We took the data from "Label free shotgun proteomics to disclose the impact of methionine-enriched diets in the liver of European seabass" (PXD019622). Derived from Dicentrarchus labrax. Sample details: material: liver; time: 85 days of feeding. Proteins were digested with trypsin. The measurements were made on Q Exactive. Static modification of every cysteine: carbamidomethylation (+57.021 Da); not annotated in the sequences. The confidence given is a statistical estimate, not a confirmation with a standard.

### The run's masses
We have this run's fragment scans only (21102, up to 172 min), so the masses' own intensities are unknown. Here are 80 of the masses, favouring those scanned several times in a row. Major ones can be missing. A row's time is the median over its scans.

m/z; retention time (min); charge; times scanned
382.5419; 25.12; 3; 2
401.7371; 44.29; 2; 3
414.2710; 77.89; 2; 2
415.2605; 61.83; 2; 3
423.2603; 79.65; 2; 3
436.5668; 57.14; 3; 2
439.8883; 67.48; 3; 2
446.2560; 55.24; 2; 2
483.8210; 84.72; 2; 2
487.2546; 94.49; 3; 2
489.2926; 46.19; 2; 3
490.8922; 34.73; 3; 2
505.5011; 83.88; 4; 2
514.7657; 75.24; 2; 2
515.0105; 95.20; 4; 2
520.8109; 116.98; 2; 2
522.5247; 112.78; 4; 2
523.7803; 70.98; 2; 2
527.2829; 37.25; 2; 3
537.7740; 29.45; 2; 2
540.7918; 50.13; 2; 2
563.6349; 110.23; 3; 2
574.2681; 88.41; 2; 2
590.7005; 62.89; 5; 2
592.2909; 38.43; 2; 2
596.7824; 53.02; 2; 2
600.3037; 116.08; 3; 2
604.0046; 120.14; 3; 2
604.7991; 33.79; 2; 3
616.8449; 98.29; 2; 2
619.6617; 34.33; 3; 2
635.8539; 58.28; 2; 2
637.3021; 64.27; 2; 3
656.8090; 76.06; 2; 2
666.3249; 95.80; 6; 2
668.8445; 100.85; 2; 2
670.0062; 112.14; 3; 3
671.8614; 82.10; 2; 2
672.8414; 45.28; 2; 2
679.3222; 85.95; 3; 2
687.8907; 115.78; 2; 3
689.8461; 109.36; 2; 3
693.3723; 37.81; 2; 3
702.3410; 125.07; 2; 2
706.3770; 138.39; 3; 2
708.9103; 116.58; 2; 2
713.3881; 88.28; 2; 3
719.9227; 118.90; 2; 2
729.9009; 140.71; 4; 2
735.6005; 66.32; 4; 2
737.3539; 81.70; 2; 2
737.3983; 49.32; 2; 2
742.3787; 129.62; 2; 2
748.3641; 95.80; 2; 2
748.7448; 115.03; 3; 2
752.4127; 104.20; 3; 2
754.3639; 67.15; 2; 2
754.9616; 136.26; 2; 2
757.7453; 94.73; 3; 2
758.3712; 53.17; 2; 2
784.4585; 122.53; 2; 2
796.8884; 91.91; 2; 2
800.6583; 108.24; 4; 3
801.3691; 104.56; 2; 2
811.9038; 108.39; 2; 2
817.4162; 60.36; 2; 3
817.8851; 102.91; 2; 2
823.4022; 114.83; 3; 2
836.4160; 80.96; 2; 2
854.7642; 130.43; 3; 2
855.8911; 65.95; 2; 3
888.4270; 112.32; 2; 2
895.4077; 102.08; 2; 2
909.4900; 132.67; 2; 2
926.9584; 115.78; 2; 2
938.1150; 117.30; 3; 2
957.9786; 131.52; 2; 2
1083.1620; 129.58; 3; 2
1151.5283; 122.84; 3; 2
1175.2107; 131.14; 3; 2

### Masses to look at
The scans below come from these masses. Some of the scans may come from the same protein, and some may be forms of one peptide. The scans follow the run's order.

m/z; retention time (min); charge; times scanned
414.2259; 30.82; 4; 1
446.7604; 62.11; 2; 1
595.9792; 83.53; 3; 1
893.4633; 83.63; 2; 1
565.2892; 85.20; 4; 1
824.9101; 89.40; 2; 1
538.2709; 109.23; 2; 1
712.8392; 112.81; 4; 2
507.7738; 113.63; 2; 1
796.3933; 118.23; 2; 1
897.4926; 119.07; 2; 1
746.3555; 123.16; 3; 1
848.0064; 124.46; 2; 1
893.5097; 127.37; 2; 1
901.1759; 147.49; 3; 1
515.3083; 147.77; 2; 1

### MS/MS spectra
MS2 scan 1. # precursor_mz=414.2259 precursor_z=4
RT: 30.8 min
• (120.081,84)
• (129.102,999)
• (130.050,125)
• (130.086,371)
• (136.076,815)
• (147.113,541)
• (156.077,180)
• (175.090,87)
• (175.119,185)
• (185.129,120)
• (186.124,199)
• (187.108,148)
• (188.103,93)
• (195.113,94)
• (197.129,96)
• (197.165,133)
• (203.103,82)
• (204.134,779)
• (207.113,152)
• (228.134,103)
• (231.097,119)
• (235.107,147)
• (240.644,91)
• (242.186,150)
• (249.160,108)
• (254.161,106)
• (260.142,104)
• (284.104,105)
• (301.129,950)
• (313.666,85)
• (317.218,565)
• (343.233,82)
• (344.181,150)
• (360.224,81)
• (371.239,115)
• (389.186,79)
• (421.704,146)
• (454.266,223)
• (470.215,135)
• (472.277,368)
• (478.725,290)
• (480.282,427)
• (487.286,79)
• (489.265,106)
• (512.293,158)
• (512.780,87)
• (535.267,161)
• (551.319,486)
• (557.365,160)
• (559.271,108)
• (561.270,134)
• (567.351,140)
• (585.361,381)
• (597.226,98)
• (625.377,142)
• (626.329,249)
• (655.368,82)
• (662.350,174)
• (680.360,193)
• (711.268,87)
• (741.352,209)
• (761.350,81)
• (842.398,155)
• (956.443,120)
Marked peaks:
y1 +K 147.11
y3 +NV 360.22
y4 +E 489.27
y5 +H 626.33
y5^2+ 313.67
y6 +D 741.35
y7 +T 842.40
y7^2+ 421.70
y8 +N 956.44
y8^2+ 478.73
y9^2+ +I 535.27
b2 +KL 242.19
b3 +T 343.23
b4 +E 472.28
b5 +I 585.36
y1-18 129.10
y1-17 130.09
y8-17^2+ 470.22
b4-18 454.27
b5-18 567.35
a5 557.37
int. LTE 344.18
Peptide: KLTEIINTDHENVK - 99%
Protein: Glycerol-3-phosphate dehydrogenase [NAD(+)] (LOC127376786, A0A8C4IJD5)
Further peaks fit a co-eluting peptide: MKETAEAYLGK (3+), giving y2 204.13, b2 260.14, y3 317.22, b3 389.19, y4 480.28, y5 551.32, b5 561.27, y6 680.36, b7 761.35

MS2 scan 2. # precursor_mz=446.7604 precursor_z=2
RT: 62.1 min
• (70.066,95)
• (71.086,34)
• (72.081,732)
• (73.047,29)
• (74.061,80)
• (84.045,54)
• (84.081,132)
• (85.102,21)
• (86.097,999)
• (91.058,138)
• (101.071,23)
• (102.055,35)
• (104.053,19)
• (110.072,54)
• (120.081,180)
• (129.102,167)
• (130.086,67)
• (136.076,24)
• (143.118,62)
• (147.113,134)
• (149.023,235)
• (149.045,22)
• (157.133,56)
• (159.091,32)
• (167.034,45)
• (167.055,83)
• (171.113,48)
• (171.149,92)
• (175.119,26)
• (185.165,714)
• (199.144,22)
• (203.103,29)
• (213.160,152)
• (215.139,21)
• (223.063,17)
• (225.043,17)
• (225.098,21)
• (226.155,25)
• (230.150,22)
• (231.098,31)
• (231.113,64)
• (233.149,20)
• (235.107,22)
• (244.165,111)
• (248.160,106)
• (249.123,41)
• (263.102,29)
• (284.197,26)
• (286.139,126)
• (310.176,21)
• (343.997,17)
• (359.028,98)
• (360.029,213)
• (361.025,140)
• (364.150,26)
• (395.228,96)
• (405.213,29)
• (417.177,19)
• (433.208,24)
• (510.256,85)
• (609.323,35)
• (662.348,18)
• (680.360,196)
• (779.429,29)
Marked peaks:
y1 +K 147.11
y2 +T 248.16
y3 +F 395.23
y4 +D 510.26
y5 +V 609.32
y6 +A 680.36
y7 +V 779.43
b2 +LV 213.16
b3 +A 284.20
y1-18 129.10
y1-17 130.09
y2-18 230.15
y6-18 662.35
a2 185.17
int. VA-28 143.12
int. VA 171.11
int. FT-18 231.11
int. DF-28 235.11
int. FT 249.12
int. DF 263.10
int. AVD 286.14
int. DFT 364.15
int. AVDF 433.21
imm V 72.08
imm T 74.06
imm K-17 84.08
imm L/I 86.10
imm F 120.08
Peptide: LVAVDFTK - 99%
Protein: Phosphatidylinositol-binding clathrin assembly protein (si:ch211-200p22.4, A0A8C4DA06)

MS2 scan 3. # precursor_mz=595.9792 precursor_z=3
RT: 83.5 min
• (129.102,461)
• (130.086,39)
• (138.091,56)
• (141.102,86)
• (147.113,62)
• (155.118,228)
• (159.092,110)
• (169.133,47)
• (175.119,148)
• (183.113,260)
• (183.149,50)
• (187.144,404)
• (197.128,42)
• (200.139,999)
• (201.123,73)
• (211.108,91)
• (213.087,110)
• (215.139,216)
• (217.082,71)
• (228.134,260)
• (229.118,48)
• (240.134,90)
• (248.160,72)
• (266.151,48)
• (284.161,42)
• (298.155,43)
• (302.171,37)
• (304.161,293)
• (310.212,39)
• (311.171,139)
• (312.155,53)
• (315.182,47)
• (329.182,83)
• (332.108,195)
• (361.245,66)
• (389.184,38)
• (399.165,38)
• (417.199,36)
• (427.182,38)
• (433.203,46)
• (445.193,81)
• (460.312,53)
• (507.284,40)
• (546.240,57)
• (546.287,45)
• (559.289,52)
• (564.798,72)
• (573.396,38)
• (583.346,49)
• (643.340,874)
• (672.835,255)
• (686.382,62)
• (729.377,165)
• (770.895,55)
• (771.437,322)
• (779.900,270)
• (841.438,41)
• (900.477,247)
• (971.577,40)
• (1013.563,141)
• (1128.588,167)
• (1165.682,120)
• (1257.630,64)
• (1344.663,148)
Marked peaks:
y1 +R 175.12
y2 +E 304.16
y3 +E 433.20
y4 +L 546.29
y5 +P 643.34
y6 +K 771.44
y7 +E 900.48
y8 +L 1013.56
y8^2+ 507.28
y9 +D 1128.59
y9^2+ 564.80
y10 +E 1257.63
y11 +S 1344.66
y11^2+ 672.84
y12^2+ +L 729.38
y13^2+ +T 779.90
b2 +NL 228.13
b3 +T 329.18
y13-18^2+ 770.90
b2-17 211.11
b3-18 311.17
b3-17 312.16
a2 200.14
int. LS-18 183.11
int. LT-28 187.14
int. LT-18 197.13
int. LS 201.12
int. LT 215.14
int. SE 217.08
int. DL 229.12
int. TLS-18 284.16
int. TLS 302.17
int. SED 332.11
int. LSED 445.19
Peptide: NLTLSEDLEKPLEER - 99%
Protein: Eukaryotic translation initiation factor 5 (eif5, A0A8C4DTQ0)

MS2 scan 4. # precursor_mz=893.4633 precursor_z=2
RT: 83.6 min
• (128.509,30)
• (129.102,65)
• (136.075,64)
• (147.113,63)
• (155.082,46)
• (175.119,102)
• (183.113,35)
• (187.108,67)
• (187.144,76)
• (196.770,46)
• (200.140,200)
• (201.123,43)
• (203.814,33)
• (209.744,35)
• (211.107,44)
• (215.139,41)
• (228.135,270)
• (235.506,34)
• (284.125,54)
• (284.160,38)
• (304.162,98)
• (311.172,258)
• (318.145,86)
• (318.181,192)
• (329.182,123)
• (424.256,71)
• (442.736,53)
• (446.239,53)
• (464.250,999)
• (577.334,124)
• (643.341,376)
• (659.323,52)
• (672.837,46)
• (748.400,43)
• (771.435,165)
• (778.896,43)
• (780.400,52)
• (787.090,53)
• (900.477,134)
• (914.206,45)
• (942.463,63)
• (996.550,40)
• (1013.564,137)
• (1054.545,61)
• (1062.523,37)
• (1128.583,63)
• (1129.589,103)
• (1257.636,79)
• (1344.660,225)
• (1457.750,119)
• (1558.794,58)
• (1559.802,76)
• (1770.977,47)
The same neutral mass as scan 3, at another charge and at about the same time. The peaks in common include that scan's y5, y6, y7, y8, y9, y10, y11 and y11^2+.
Marked peaks:
y1 +R 175.12
y2 +E 304.16
y5 +PLE 643.34
y6 +K 771.44
y7 +E 900.48
y8 +L 1013.56
y9 +D 1128.58
y10 +E 1257.64
y11 +S 1344.66
y11^2+ 672.84
y12 +L 1457.75
y13 +T 1558.79
b2 +NL 228.14
b3 +T 329.18
b2-17 211.11
b3-18 311.17
b4-18 424.26
a2 200.14
int. LS-18 183.11
int. LT-28 187.14
int. LS 201.12
int. LT 215.14
y13 13C 1559.80
Peptide: NLTLSEDLEKPLEER - 99%
Protein: Eukaryotic translation initiation factor 5 (eif5, A0A8C4DTQ0)

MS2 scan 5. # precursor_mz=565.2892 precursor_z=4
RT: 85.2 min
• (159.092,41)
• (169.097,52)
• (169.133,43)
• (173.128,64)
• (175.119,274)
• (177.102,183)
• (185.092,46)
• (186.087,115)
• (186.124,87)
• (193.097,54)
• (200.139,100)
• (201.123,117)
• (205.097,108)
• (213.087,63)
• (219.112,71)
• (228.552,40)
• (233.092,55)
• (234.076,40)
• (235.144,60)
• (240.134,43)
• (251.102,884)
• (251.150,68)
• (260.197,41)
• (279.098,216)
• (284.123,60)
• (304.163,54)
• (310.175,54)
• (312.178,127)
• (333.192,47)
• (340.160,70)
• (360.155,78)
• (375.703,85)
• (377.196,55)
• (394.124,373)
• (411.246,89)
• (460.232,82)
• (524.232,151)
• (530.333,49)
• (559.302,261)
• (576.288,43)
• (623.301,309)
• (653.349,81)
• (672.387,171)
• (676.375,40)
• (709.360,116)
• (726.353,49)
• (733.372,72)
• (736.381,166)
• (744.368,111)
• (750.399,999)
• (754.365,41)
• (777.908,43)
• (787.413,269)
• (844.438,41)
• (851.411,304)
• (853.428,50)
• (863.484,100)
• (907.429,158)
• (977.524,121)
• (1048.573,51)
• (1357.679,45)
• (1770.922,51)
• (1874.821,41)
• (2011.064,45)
Marked peaks:
y1 +R 175.12
y2 +H 312.18
y3 +V 411.25
y5 +NQ 653.35
y6 +P 750.40
y6^2+ 375.70
y7 +L 863.48
y8 +N 977.52
y9 +A 1048.57
b2 +GK 186.12
b3 +F 333.19
b8 744.37
b9 +Y 907.43
y6-17 733.37
b2-17 169.10
b8-18 726.35
int. PDA 284.12
int. VGF 304.16
int. PNQ 340.16
int. FPD 360.16
int. PNQVH 576.29
Peptide: GKFPDAAGYVGFANLPNQVHR - 90%
Protein: Zgc:63587 (zgc:63587, A0A8P4GD40)
Further peaks fit a co-eluting peptide: DYDIVM(ox)AMR (2+), giving b2 279.10, y3 377.20, b3 394.12, y4 524.23, y5 623.30, y6 736.38, y7 851.41

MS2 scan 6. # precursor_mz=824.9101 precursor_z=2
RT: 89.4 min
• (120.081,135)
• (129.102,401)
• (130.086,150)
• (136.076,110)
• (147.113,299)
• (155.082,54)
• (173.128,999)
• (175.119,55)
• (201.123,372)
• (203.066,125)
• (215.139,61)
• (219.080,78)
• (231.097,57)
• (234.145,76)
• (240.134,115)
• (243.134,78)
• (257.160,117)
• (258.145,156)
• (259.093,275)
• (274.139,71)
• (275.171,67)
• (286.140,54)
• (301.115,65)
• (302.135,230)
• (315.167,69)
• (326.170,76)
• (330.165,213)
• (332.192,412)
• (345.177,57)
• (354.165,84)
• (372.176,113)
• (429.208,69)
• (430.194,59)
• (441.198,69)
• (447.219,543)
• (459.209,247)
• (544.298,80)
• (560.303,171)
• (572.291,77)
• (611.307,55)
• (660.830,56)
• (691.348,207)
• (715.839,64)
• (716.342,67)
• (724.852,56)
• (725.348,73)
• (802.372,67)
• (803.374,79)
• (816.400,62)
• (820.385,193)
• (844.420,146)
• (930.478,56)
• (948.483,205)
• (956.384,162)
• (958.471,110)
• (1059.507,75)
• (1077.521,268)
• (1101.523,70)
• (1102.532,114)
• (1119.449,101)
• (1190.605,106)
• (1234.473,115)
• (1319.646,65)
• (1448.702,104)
Marked peaks:
y1 +K 147.11
y2 +Q 275.17
y3 +G 332.19
y4 +N(deam) 447.22
y5 +L 560.30
y6 +M 691.35
y7 +E 820.39
y8 +K 948.48
y9 +E 1077.52
y10 +L 1190.61
y11 +E 1319.65
y12 +E 1448.70
y12^2+ 724.85
b2 +SI 201.12
b3 +E 330.17
b4 +E 459.21
b5 +L 572.29
b8 +EKE 958.47
y1-18 129.10
y1-17 130.09
y2-18 257.16
y2-17 258.15
y3-17 315.17
y4-18 429.21
y4-17 430.19
y7-18 802.37
y8-18 930.48
y9-18 1059.51
y12-18^2+ 715.84
y12-17^2+ 716.34
b4-18 441.20
a2 173.13
a5 544.30
parent-17^2+ 816.40
int. IE-28 215.14
int. EE-28 231.10
int. IE 243.13
int. EE 259.09
int. LN(deam)G 286.14
int. N(deam)GQ 301.12
int. IEE-18 354.17
int. IEE 372.18
y12^2+ 13C 725.35
Peptide: SIEELEKEMLN(deam)GQK - 99%
Protein: Glycerol-3-phosphate dehydrogenase [NAD(+)] (LOC127376786, A0A8C4IJD5)

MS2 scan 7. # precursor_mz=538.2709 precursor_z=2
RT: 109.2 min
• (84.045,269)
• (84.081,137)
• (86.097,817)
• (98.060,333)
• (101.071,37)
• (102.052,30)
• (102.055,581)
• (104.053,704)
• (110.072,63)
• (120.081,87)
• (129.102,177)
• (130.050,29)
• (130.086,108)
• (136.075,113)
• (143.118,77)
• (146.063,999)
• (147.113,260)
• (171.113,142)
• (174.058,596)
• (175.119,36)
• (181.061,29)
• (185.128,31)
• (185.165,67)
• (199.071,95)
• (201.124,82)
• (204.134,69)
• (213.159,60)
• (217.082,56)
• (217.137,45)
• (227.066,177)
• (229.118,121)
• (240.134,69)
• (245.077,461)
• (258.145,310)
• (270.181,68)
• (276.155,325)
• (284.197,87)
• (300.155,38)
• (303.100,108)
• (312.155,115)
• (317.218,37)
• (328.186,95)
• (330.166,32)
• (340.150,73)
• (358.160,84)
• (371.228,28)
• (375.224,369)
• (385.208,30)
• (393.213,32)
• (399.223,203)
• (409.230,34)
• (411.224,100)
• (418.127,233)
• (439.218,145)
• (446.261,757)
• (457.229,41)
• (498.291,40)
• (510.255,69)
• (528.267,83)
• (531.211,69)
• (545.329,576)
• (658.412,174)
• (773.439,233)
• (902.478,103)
Marked peaks: no ion series assigned
Peptide: not identified

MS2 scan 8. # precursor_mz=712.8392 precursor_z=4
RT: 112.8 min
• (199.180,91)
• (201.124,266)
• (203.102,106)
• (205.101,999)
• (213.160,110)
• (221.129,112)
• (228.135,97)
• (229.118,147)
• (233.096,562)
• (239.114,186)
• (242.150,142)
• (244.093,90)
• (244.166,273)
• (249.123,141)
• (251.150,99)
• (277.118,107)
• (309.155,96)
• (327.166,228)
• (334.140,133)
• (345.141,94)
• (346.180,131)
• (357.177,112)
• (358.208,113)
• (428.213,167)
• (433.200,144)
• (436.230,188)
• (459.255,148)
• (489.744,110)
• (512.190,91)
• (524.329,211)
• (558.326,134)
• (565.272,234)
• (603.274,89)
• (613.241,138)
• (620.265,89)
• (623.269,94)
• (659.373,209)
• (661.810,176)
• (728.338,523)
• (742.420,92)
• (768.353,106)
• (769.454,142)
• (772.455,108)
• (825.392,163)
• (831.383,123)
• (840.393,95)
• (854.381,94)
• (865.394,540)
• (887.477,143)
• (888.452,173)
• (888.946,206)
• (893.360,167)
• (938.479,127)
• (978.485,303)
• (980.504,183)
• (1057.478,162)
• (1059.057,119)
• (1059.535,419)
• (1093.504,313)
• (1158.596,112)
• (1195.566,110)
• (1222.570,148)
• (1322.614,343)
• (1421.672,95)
Marked peaks:
y3 +NFR 436.23
y4 +E 565.27
y5 +Y 728.34
y6 +H 865.39
y6^2+ 433.20
y7 +L 978.49
y7^2+ 489.74
y8 +D 1093.50
y10 +TQ 1322.61
y10^2+ 661.81
y11 +V 1421.67
y18^3+ 768.35
b2 +TM 233.10
b3 +L 346.18
b9 1057.48
y13-17^2+ 831.38
a2 205.10
int. VT 201.12
int. LV 213.16
int. DL 229.12
int. TH 239.11
int. LQ 242.15
int. QD 244.09
int. LH 251.15
int. TQD 345.14
int. QDL 357.18
int. HMQD 512.19
Peptide: TMLVTHMQDLQEVTQDLHYENFR - 99%
Protein: Zgc:63587 (zgc:63587, A0A8P4GD40)

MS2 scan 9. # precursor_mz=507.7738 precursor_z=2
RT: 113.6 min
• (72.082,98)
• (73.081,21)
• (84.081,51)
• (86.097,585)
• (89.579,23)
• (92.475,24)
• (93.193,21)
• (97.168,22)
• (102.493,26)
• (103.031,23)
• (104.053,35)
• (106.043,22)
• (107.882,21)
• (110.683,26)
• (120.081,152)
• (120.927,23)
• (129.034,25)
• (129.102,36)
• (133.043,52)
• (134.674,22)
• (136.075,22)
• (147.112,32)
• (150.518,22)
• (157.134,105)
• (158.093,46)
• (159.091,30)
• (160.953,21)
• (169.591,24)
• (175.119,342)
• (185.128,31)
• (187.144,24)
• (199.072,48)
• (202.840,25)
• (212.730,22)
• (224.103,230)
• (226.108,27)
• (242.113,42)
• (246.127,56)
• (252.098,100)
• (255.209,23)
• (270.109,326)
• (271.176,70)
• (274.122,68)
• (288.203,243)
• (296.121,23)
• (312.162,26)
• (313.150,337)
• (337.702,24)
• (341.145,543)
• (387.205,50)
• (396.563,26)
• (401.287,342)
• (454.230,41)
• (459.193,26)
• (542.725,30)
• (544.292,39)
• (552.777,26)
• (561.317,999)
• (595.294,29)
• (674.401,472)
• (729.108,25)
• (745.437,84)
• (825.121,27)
Marked peaks:
y1 +R 175.12
y2 +L 288.20
y3 +L 401.29
y4 +C 561.32
y5 +L 674.40
y5^2+ 337.70
y6 +A 745.44
b2 +(pyro)-QS 199.07
b3 +A 270.11
b4 +A 341.15
b5 +L 454.23
y1-17 158.09
y2-17 271.18
y4-17 544.29
b3-18 252.10
a3 242.11
a4 313.15
int. AL-28 157.13
int. AL 185.13
int. LC-28 246.13
int. LC 274.12
int. LCL 387.21
imm L/I 86.10
imm C(cam) 133.04
Peptide: (pyro)-QSAALCLLR - 99%
Protein: AP-2 complex subunit alpha (A0A8P4G571)

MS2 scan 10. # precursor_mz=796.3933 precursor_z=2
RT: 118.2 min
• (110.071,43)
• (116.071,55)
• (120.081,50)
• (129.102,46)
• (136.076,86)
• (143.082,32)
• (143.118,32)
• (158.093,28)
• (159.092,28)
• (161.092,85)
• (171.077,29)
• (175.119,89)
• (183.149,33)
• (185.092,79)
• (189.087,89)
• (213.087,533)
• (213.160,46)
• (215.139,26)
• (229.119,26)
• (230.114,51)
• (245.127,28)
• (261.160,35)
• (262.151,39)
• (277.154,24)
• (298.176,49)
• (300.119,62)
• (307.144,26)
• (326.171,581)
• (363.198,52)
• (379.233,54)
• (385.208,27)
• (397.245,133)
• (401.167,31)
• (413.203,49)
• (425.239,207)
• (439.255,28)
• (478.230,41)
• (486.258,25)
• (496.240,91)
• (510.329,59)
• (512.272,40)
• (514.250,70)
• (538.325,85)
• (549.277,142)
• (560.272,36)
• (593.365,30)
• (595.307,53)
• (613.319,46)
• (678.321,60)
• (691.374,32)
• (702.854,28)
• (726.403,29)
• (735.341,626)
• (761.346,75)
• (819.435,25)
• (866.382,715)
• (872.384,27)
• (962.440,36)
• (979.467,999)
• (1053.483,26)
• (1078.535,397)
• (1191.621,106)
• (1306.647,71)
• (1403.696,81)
Marked peaks:
y1 +R 175.12
y2 +S 262.15
y3 +T 363.20
y4 +W 549.28
y5 +E 678.32
y6 +G 735.34
y7 +M 866.38
y8 +L 979.47
y9 +V 1078.54
y10 +L 1191.62
y11 +D 1306.65
y12 +P 1403.70
b2 +TS 189.09
b4 +PD 401.17
b5 +L 514.25
b6 +V 613.32
b7 +L 726.40
y1-17 158.09
y2-17 245.13
y8-17 962.44
b2-18 171.08
b5-18 496.24
b6-18 595.31
a2 161.09
a5 486.26
int. SP 185.09
int. PD 213.09
int. LV 213.16
int. DL 229.12
int. SPD 300.12
int. PDL 326.17
int. SPDL 413.20
int. PDLV 425.24
int. PDLVL 538.33
imm W 159.09
Peptide: TSPDLVLMGEWTSR - 99%
Protein: AP-2 complex subunit alpha (A0A8P4G571)

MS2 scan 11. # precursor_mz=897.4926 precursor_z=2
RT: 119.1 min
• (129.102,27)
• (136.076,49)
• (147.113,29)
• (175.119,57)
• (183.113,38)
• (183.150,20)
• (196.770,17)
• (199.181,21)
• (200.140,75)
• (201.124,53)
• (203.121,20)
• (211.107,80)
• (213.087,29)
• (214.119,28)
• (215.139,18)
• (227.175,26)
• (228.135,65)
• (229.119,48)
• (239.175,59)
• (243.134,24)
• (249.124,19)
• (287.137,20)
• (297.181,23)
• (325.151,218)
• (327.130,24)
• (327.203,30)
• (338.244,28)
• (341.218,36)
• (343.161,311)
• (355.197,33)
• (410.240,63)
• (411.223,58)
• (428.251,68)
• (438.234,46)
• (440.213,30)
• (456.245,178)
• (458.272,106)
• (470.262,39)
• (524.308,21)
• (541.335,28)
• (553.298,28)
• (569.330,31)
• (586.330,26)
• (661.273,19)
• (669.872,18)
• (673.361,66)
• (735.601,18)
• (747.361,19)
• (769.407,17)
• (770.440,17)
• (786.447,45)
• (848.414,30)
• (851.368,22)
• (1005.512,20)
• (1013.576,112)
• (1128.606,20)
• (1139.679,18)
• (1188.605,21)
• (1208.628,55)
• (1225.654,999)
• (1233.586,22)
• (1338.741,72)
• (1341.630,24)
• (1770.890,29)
Marked peaks:
y1 +R 175.12
y4 +PSV 458.27
y5 +Q 586.33
y6 +S 673.36
y7 +L 786.45
y9 +NL 1013.58
y10 +D 1128.61
y11 +P 1225.65
y12 +L 1338.74
y12^2+ 669.87
b2 +EV 229.12
b3 +N 343.16
b4 +L 456.25
b5 +L 569.33
b2-18 211.11
b3-18 325.15
b4-18 438.23
a2 201.12
a4 428.25
a5 541.34
int. LL-28 199.18
int. NL-28 200.14
int. PD 213.09
int. VN 214.12
int. LL 227.18
int. NL 228.14
int. PDN 327.13
int. VNL 327.20
int. NLL 341.22
int. LPDN 440.21
int. PDNLL 553.30
Peptide: EVNLLPDNLLSQPSVR - 99%
Protein: Protein-serine/threonine kinase (A0A8P4GAR5)

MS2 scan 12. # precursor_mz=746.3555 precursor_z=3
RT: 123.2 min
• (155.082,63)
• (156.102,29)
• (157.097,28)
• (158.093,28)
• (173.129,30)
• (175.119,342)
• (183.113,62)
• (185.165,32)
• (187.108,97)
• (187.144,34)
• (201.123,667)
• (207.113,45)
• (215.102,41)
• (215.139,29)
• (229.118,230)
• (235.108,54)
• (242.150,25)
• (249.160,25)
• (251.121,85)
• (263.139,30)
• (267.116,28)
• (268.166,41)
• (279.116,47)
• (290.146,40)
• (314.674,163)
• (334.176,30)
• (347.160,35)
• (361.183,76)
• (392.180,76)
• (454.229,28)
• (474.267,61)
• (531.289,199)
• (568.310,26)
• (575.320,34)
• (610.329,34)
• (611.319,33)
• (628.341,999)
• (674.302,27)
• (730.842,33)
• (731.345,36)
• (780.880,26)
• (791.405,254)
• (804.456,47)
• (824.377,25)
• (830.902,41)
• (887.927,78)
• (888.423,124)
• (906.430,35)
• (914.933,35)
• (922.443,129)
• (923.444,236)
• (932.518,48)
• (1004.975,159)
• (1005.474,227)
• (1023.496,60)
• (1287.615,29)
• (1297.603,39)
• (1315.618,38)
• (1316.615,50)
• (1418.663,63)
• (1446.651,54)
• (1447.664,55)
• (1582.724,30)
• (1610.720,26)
Marked peaks: no ion series assigned
Peptide: no confident match

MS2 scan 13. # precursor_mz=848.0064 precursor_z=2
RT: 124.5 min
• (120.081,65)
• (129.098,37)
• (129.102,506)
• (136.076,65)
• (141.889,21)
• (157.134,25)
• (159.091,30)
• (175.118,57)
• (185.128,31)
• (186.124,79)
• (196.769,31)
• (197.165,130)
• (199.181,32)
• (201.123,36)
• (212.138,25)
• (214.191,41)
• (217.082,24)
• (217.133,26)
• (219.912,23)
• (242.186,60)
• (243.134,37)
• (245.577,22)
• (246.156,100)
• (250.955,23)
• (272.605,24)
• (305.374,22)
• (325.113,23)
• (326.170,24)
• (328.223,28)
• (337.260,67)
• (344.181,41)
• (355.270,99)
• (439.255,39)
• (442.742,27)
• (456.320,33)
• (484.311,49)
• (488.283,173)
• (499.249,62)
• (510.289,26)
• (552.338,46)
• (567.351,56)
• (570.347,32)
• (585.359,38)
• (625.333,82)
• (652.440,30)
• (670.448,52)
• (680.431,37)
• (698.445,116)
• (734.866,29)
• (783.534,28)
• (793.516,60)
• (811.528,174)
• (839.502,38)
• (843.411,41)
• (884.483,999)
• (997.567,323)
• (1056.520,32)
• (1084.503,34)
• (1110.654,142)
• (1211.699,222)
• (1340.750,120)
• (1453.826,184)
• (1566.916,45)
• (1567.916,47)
Marked peaks: no ion series assigned
Peptide: not identified

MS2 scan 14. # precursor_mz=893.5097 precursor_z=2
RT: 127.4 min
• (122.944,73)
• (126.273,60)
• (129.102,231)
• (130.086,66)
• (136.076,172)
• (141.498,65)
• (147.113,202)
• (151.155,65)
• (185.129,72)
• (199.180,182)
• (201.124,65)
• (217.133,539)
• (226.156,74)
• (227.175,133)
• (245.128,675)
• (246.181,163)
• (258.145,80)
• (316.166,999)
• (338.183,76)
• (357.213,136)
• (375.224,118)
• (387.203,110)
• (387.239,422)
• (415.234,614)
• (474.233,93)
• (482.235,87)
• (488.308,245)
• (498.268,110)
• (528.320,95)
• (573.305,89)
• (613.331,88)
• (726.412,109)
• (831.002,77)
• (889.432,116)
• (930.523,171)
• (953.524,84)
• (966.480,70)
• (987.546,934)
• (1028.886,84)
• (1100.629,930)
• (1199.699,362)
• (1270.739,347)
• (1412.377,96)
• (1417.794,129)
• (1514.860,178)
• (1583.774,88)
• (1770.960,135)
Marked peaks:
y1 +K 147.11
y2 +V 246.18
y3 +E 375.22
y4 +I 488.31
y8 930.52
y9 +G 987.55
y10 +I 1100.63
y11 +V 1199.70
y12 +A 1270.74
y13 +F 1417.79
y14 +P 1514.86
y1-18 129.10
y1-17 130.09
y3-18 357.21
b5-18 498.27
int. LI-28 199.18
int. SI 201.12
int. PF-28 217.13
int. LI 227.18
int. PF 245.13
int. IGS 258.15
int. PFA 316.17
int. PFAV 415.23
int. PFAVI 528.32
Peptide: ASIPFAVIGSNQLIEVK - 99%
Protein: Zgc:63587 (zgc:63587, A0A8P4GD40)

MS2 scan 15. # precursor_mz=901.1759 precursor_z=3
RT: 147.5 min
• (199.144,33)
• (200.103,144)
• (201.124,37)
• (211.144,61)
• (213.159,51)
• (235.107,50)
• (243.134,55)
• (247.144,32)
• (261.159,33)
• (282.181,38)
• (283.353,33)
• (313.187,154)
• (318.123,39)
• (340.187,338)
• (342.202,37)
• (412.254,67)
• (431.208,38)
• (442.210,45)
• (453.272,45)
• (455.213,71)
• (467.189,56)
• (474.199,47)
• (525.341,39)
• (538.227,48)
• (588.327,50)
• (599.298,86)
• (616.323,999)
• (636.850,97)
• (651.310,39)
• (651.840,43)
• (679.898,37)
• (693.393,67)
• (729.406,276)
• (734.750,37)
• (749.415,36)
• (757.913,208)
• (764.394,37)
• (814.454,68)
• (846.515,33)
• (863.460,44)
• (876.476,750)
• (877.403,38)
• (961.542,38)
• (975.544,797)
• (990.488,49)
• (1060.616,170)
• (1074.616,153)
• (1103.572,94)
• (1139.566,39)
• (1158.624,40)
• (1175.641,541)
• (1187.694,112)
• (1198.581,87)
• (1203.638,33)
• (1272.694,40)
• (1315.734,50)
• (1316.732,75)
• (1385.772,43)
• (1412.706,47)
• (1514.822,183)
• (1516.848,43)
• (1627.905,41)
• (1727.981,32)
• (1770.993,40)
Marked peaks:
y5 616.32
y6 +L 729.41
y7 +F 876.48
y8 +V 975.54
y9 +V 1074.62
y10 +L 1187.69
y11 +E 1316.73
y23^2+ 1315.73
b2 +AQ 200.10
b3 +L 313.19
b4 +V 412.25
b5 +I 525.34
b8 +IAH 846.52
b9 +D 961.54
b10 +V 1060.62
b11 +D 1175.64
b11^2+ 588.33
b12 +P 1272.69
b12^2+ 636.85
b13 +I 1385.77
b13^2+ 693.39
b14 +E 1514.82
b14^2+ 757.91
b15 +L 1627.91
b15^2+ 814.45
y2-17 318.12
y3-17 431.21
y5-17 599.30
b11-17 1158.62
int. VV 199.14
int. PI 211.14
int. LV 213.16
int. IE 243.13
int. VF 247.14
int. FL 261.16
int. LPA 282.18
int. PIE 340.19
int. ELV 342.20
int. PALC 442.21
int. PIEL 453.27
int. DPIE 455.21
int. HDVD 467.19
Peptide: AQLVIIAHDVDPIELVVFLPALCR - 99%
Protein: 60S ribosomal protein L7a (A0A8C4D8M6)

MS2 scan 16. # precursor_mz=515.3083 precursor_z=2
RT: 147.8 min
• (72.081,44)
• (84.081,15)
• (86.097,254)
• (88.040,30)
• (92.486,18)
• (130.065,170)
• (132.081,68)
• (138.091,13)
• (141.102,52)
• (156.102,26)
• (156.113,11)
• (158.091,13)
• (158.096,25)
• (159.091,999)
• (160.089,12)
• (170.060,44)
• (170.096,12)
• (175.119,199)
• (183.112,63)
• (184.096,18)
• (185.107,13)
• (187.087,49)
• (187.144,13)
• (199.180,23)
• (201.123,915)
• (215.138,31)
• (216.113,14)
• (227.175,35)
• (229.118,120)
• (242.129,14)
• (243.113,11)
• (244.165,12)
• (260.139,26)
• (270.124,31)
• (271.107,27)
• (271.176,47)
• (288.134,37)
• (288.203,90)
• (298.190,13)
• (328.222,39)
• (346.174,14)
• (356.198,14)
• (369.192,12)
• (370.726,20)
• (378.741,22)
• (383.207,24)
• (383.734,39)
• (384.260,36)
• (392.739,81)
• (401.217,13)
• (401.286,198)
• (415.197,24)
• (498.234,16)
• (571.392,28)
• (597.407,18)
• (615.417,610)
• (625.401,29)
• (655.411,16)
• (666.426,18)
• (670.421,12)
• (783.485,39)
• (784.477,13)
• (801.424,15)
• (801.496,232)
Marked peaks:
y1 +R 175.12
y2 +L 288.20
y3 +L 401.29
y5 +TL 615.42
y6 +W 801.50
b2 +DL 229.12
b3 +W 415.20
y1-17 158.09
y2-17 271.18
y3-17 384.26
y5-18 597.41
y6-18 783.49
y6-17 784.48
y6-17^2+ 392.74
b4-18 498.23
a1 88.04
a2 201.12
int. TL-28 187.14
int. LL-28 199.18
int. TL 215.14
int. LL 227.18
int. WT-28 260.14
int. WT-18 270.12
int. WT 288.13
int. TLL 328.22
int. LWT-18 383.21
int. LWT 401.22
imm L/I 86.10
imm W 159.09
Peptide: DLWTLLLR - 99%
Protein: Molybdopterin synthase sulfur carrier subunit (MOCS2, A0A8C4GHV1)

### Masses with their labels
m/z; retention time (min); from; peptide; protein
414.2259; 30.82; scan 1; KLTEIINTDHENVK; Glycerol-3-phosphate dehydrogenase [NAD(+)] (A0A8C4IJD5)
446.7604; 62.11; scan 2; LVAVDFTK; si:ch211-200p22.4
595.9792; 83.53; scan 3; NLTLSEDLEKPLEER; eif5
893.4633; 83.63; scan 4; NLTLSEDLEKPLEER; eif5
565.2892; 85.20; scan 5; GKFPDAAGYVGFANLPNQVHR; Zgc:63587 (A0A8P4GD40)
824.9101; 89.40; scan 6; SIEELEKEMLN(deam)GQK; Glycerol-3-phosphate dehydrogenase [NAD(+)] (A0A8C4IJD5)
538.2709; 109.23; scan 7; not assigned; -
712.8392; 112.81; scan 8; TMLVTHMQDLQEVTQDLHYENFR; Zgc:63587 (A0A8P4GD40)
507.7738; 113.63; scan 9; (pyro)-QSAALCLLR; AP-2 complex subunit alpha (A0A8P4G571)
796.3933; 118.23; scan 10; TSPDLVLMGEWTSR; AP-2 complex subunit alpha (A0A8P4G571)
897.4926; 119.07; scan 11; EVNLLPDNLLSQPSVR; Protein-serine/threonine kinase (A0A8P4GAR5)
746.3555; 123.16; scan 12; not assigned; -
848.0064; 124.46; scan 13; not assigned; -
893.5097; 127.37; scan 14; ASIPFAVIGSNQLIEVK; Zgc:63587 (A0A8P4GD40)
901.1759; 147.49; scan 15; AQLVIIAHDVDPIELVVFLPALCR; 60S ribosomal protein L7a (A0A8C4D8M6)
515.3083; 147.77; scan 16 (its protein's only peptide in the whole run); DLWTLLLR; MOCS2 (rests on one peptide)

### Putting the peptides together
- Scans 1 and 6: 2 peptides of Glycerol-3-phosphate dehydrogenase [NAD(+)] (LOC127376786, A0A8C4IJD5). These scans cover residues 61-74 and 296-309 of its 362 residues.
- Scans 5, 8 and 14: 3 peptides of Zgc:63587 (zgc:63587, A0A8P4GD40). These scans cover residues 8-28, 232-248 and 277-299 of its 348 residues.
- Scans 9 and 10: 2 peptides of AP-2 complex subunit alpha (A0A8P4G571). These scans cover residues 166-174 and 178-191 of its 944 residues.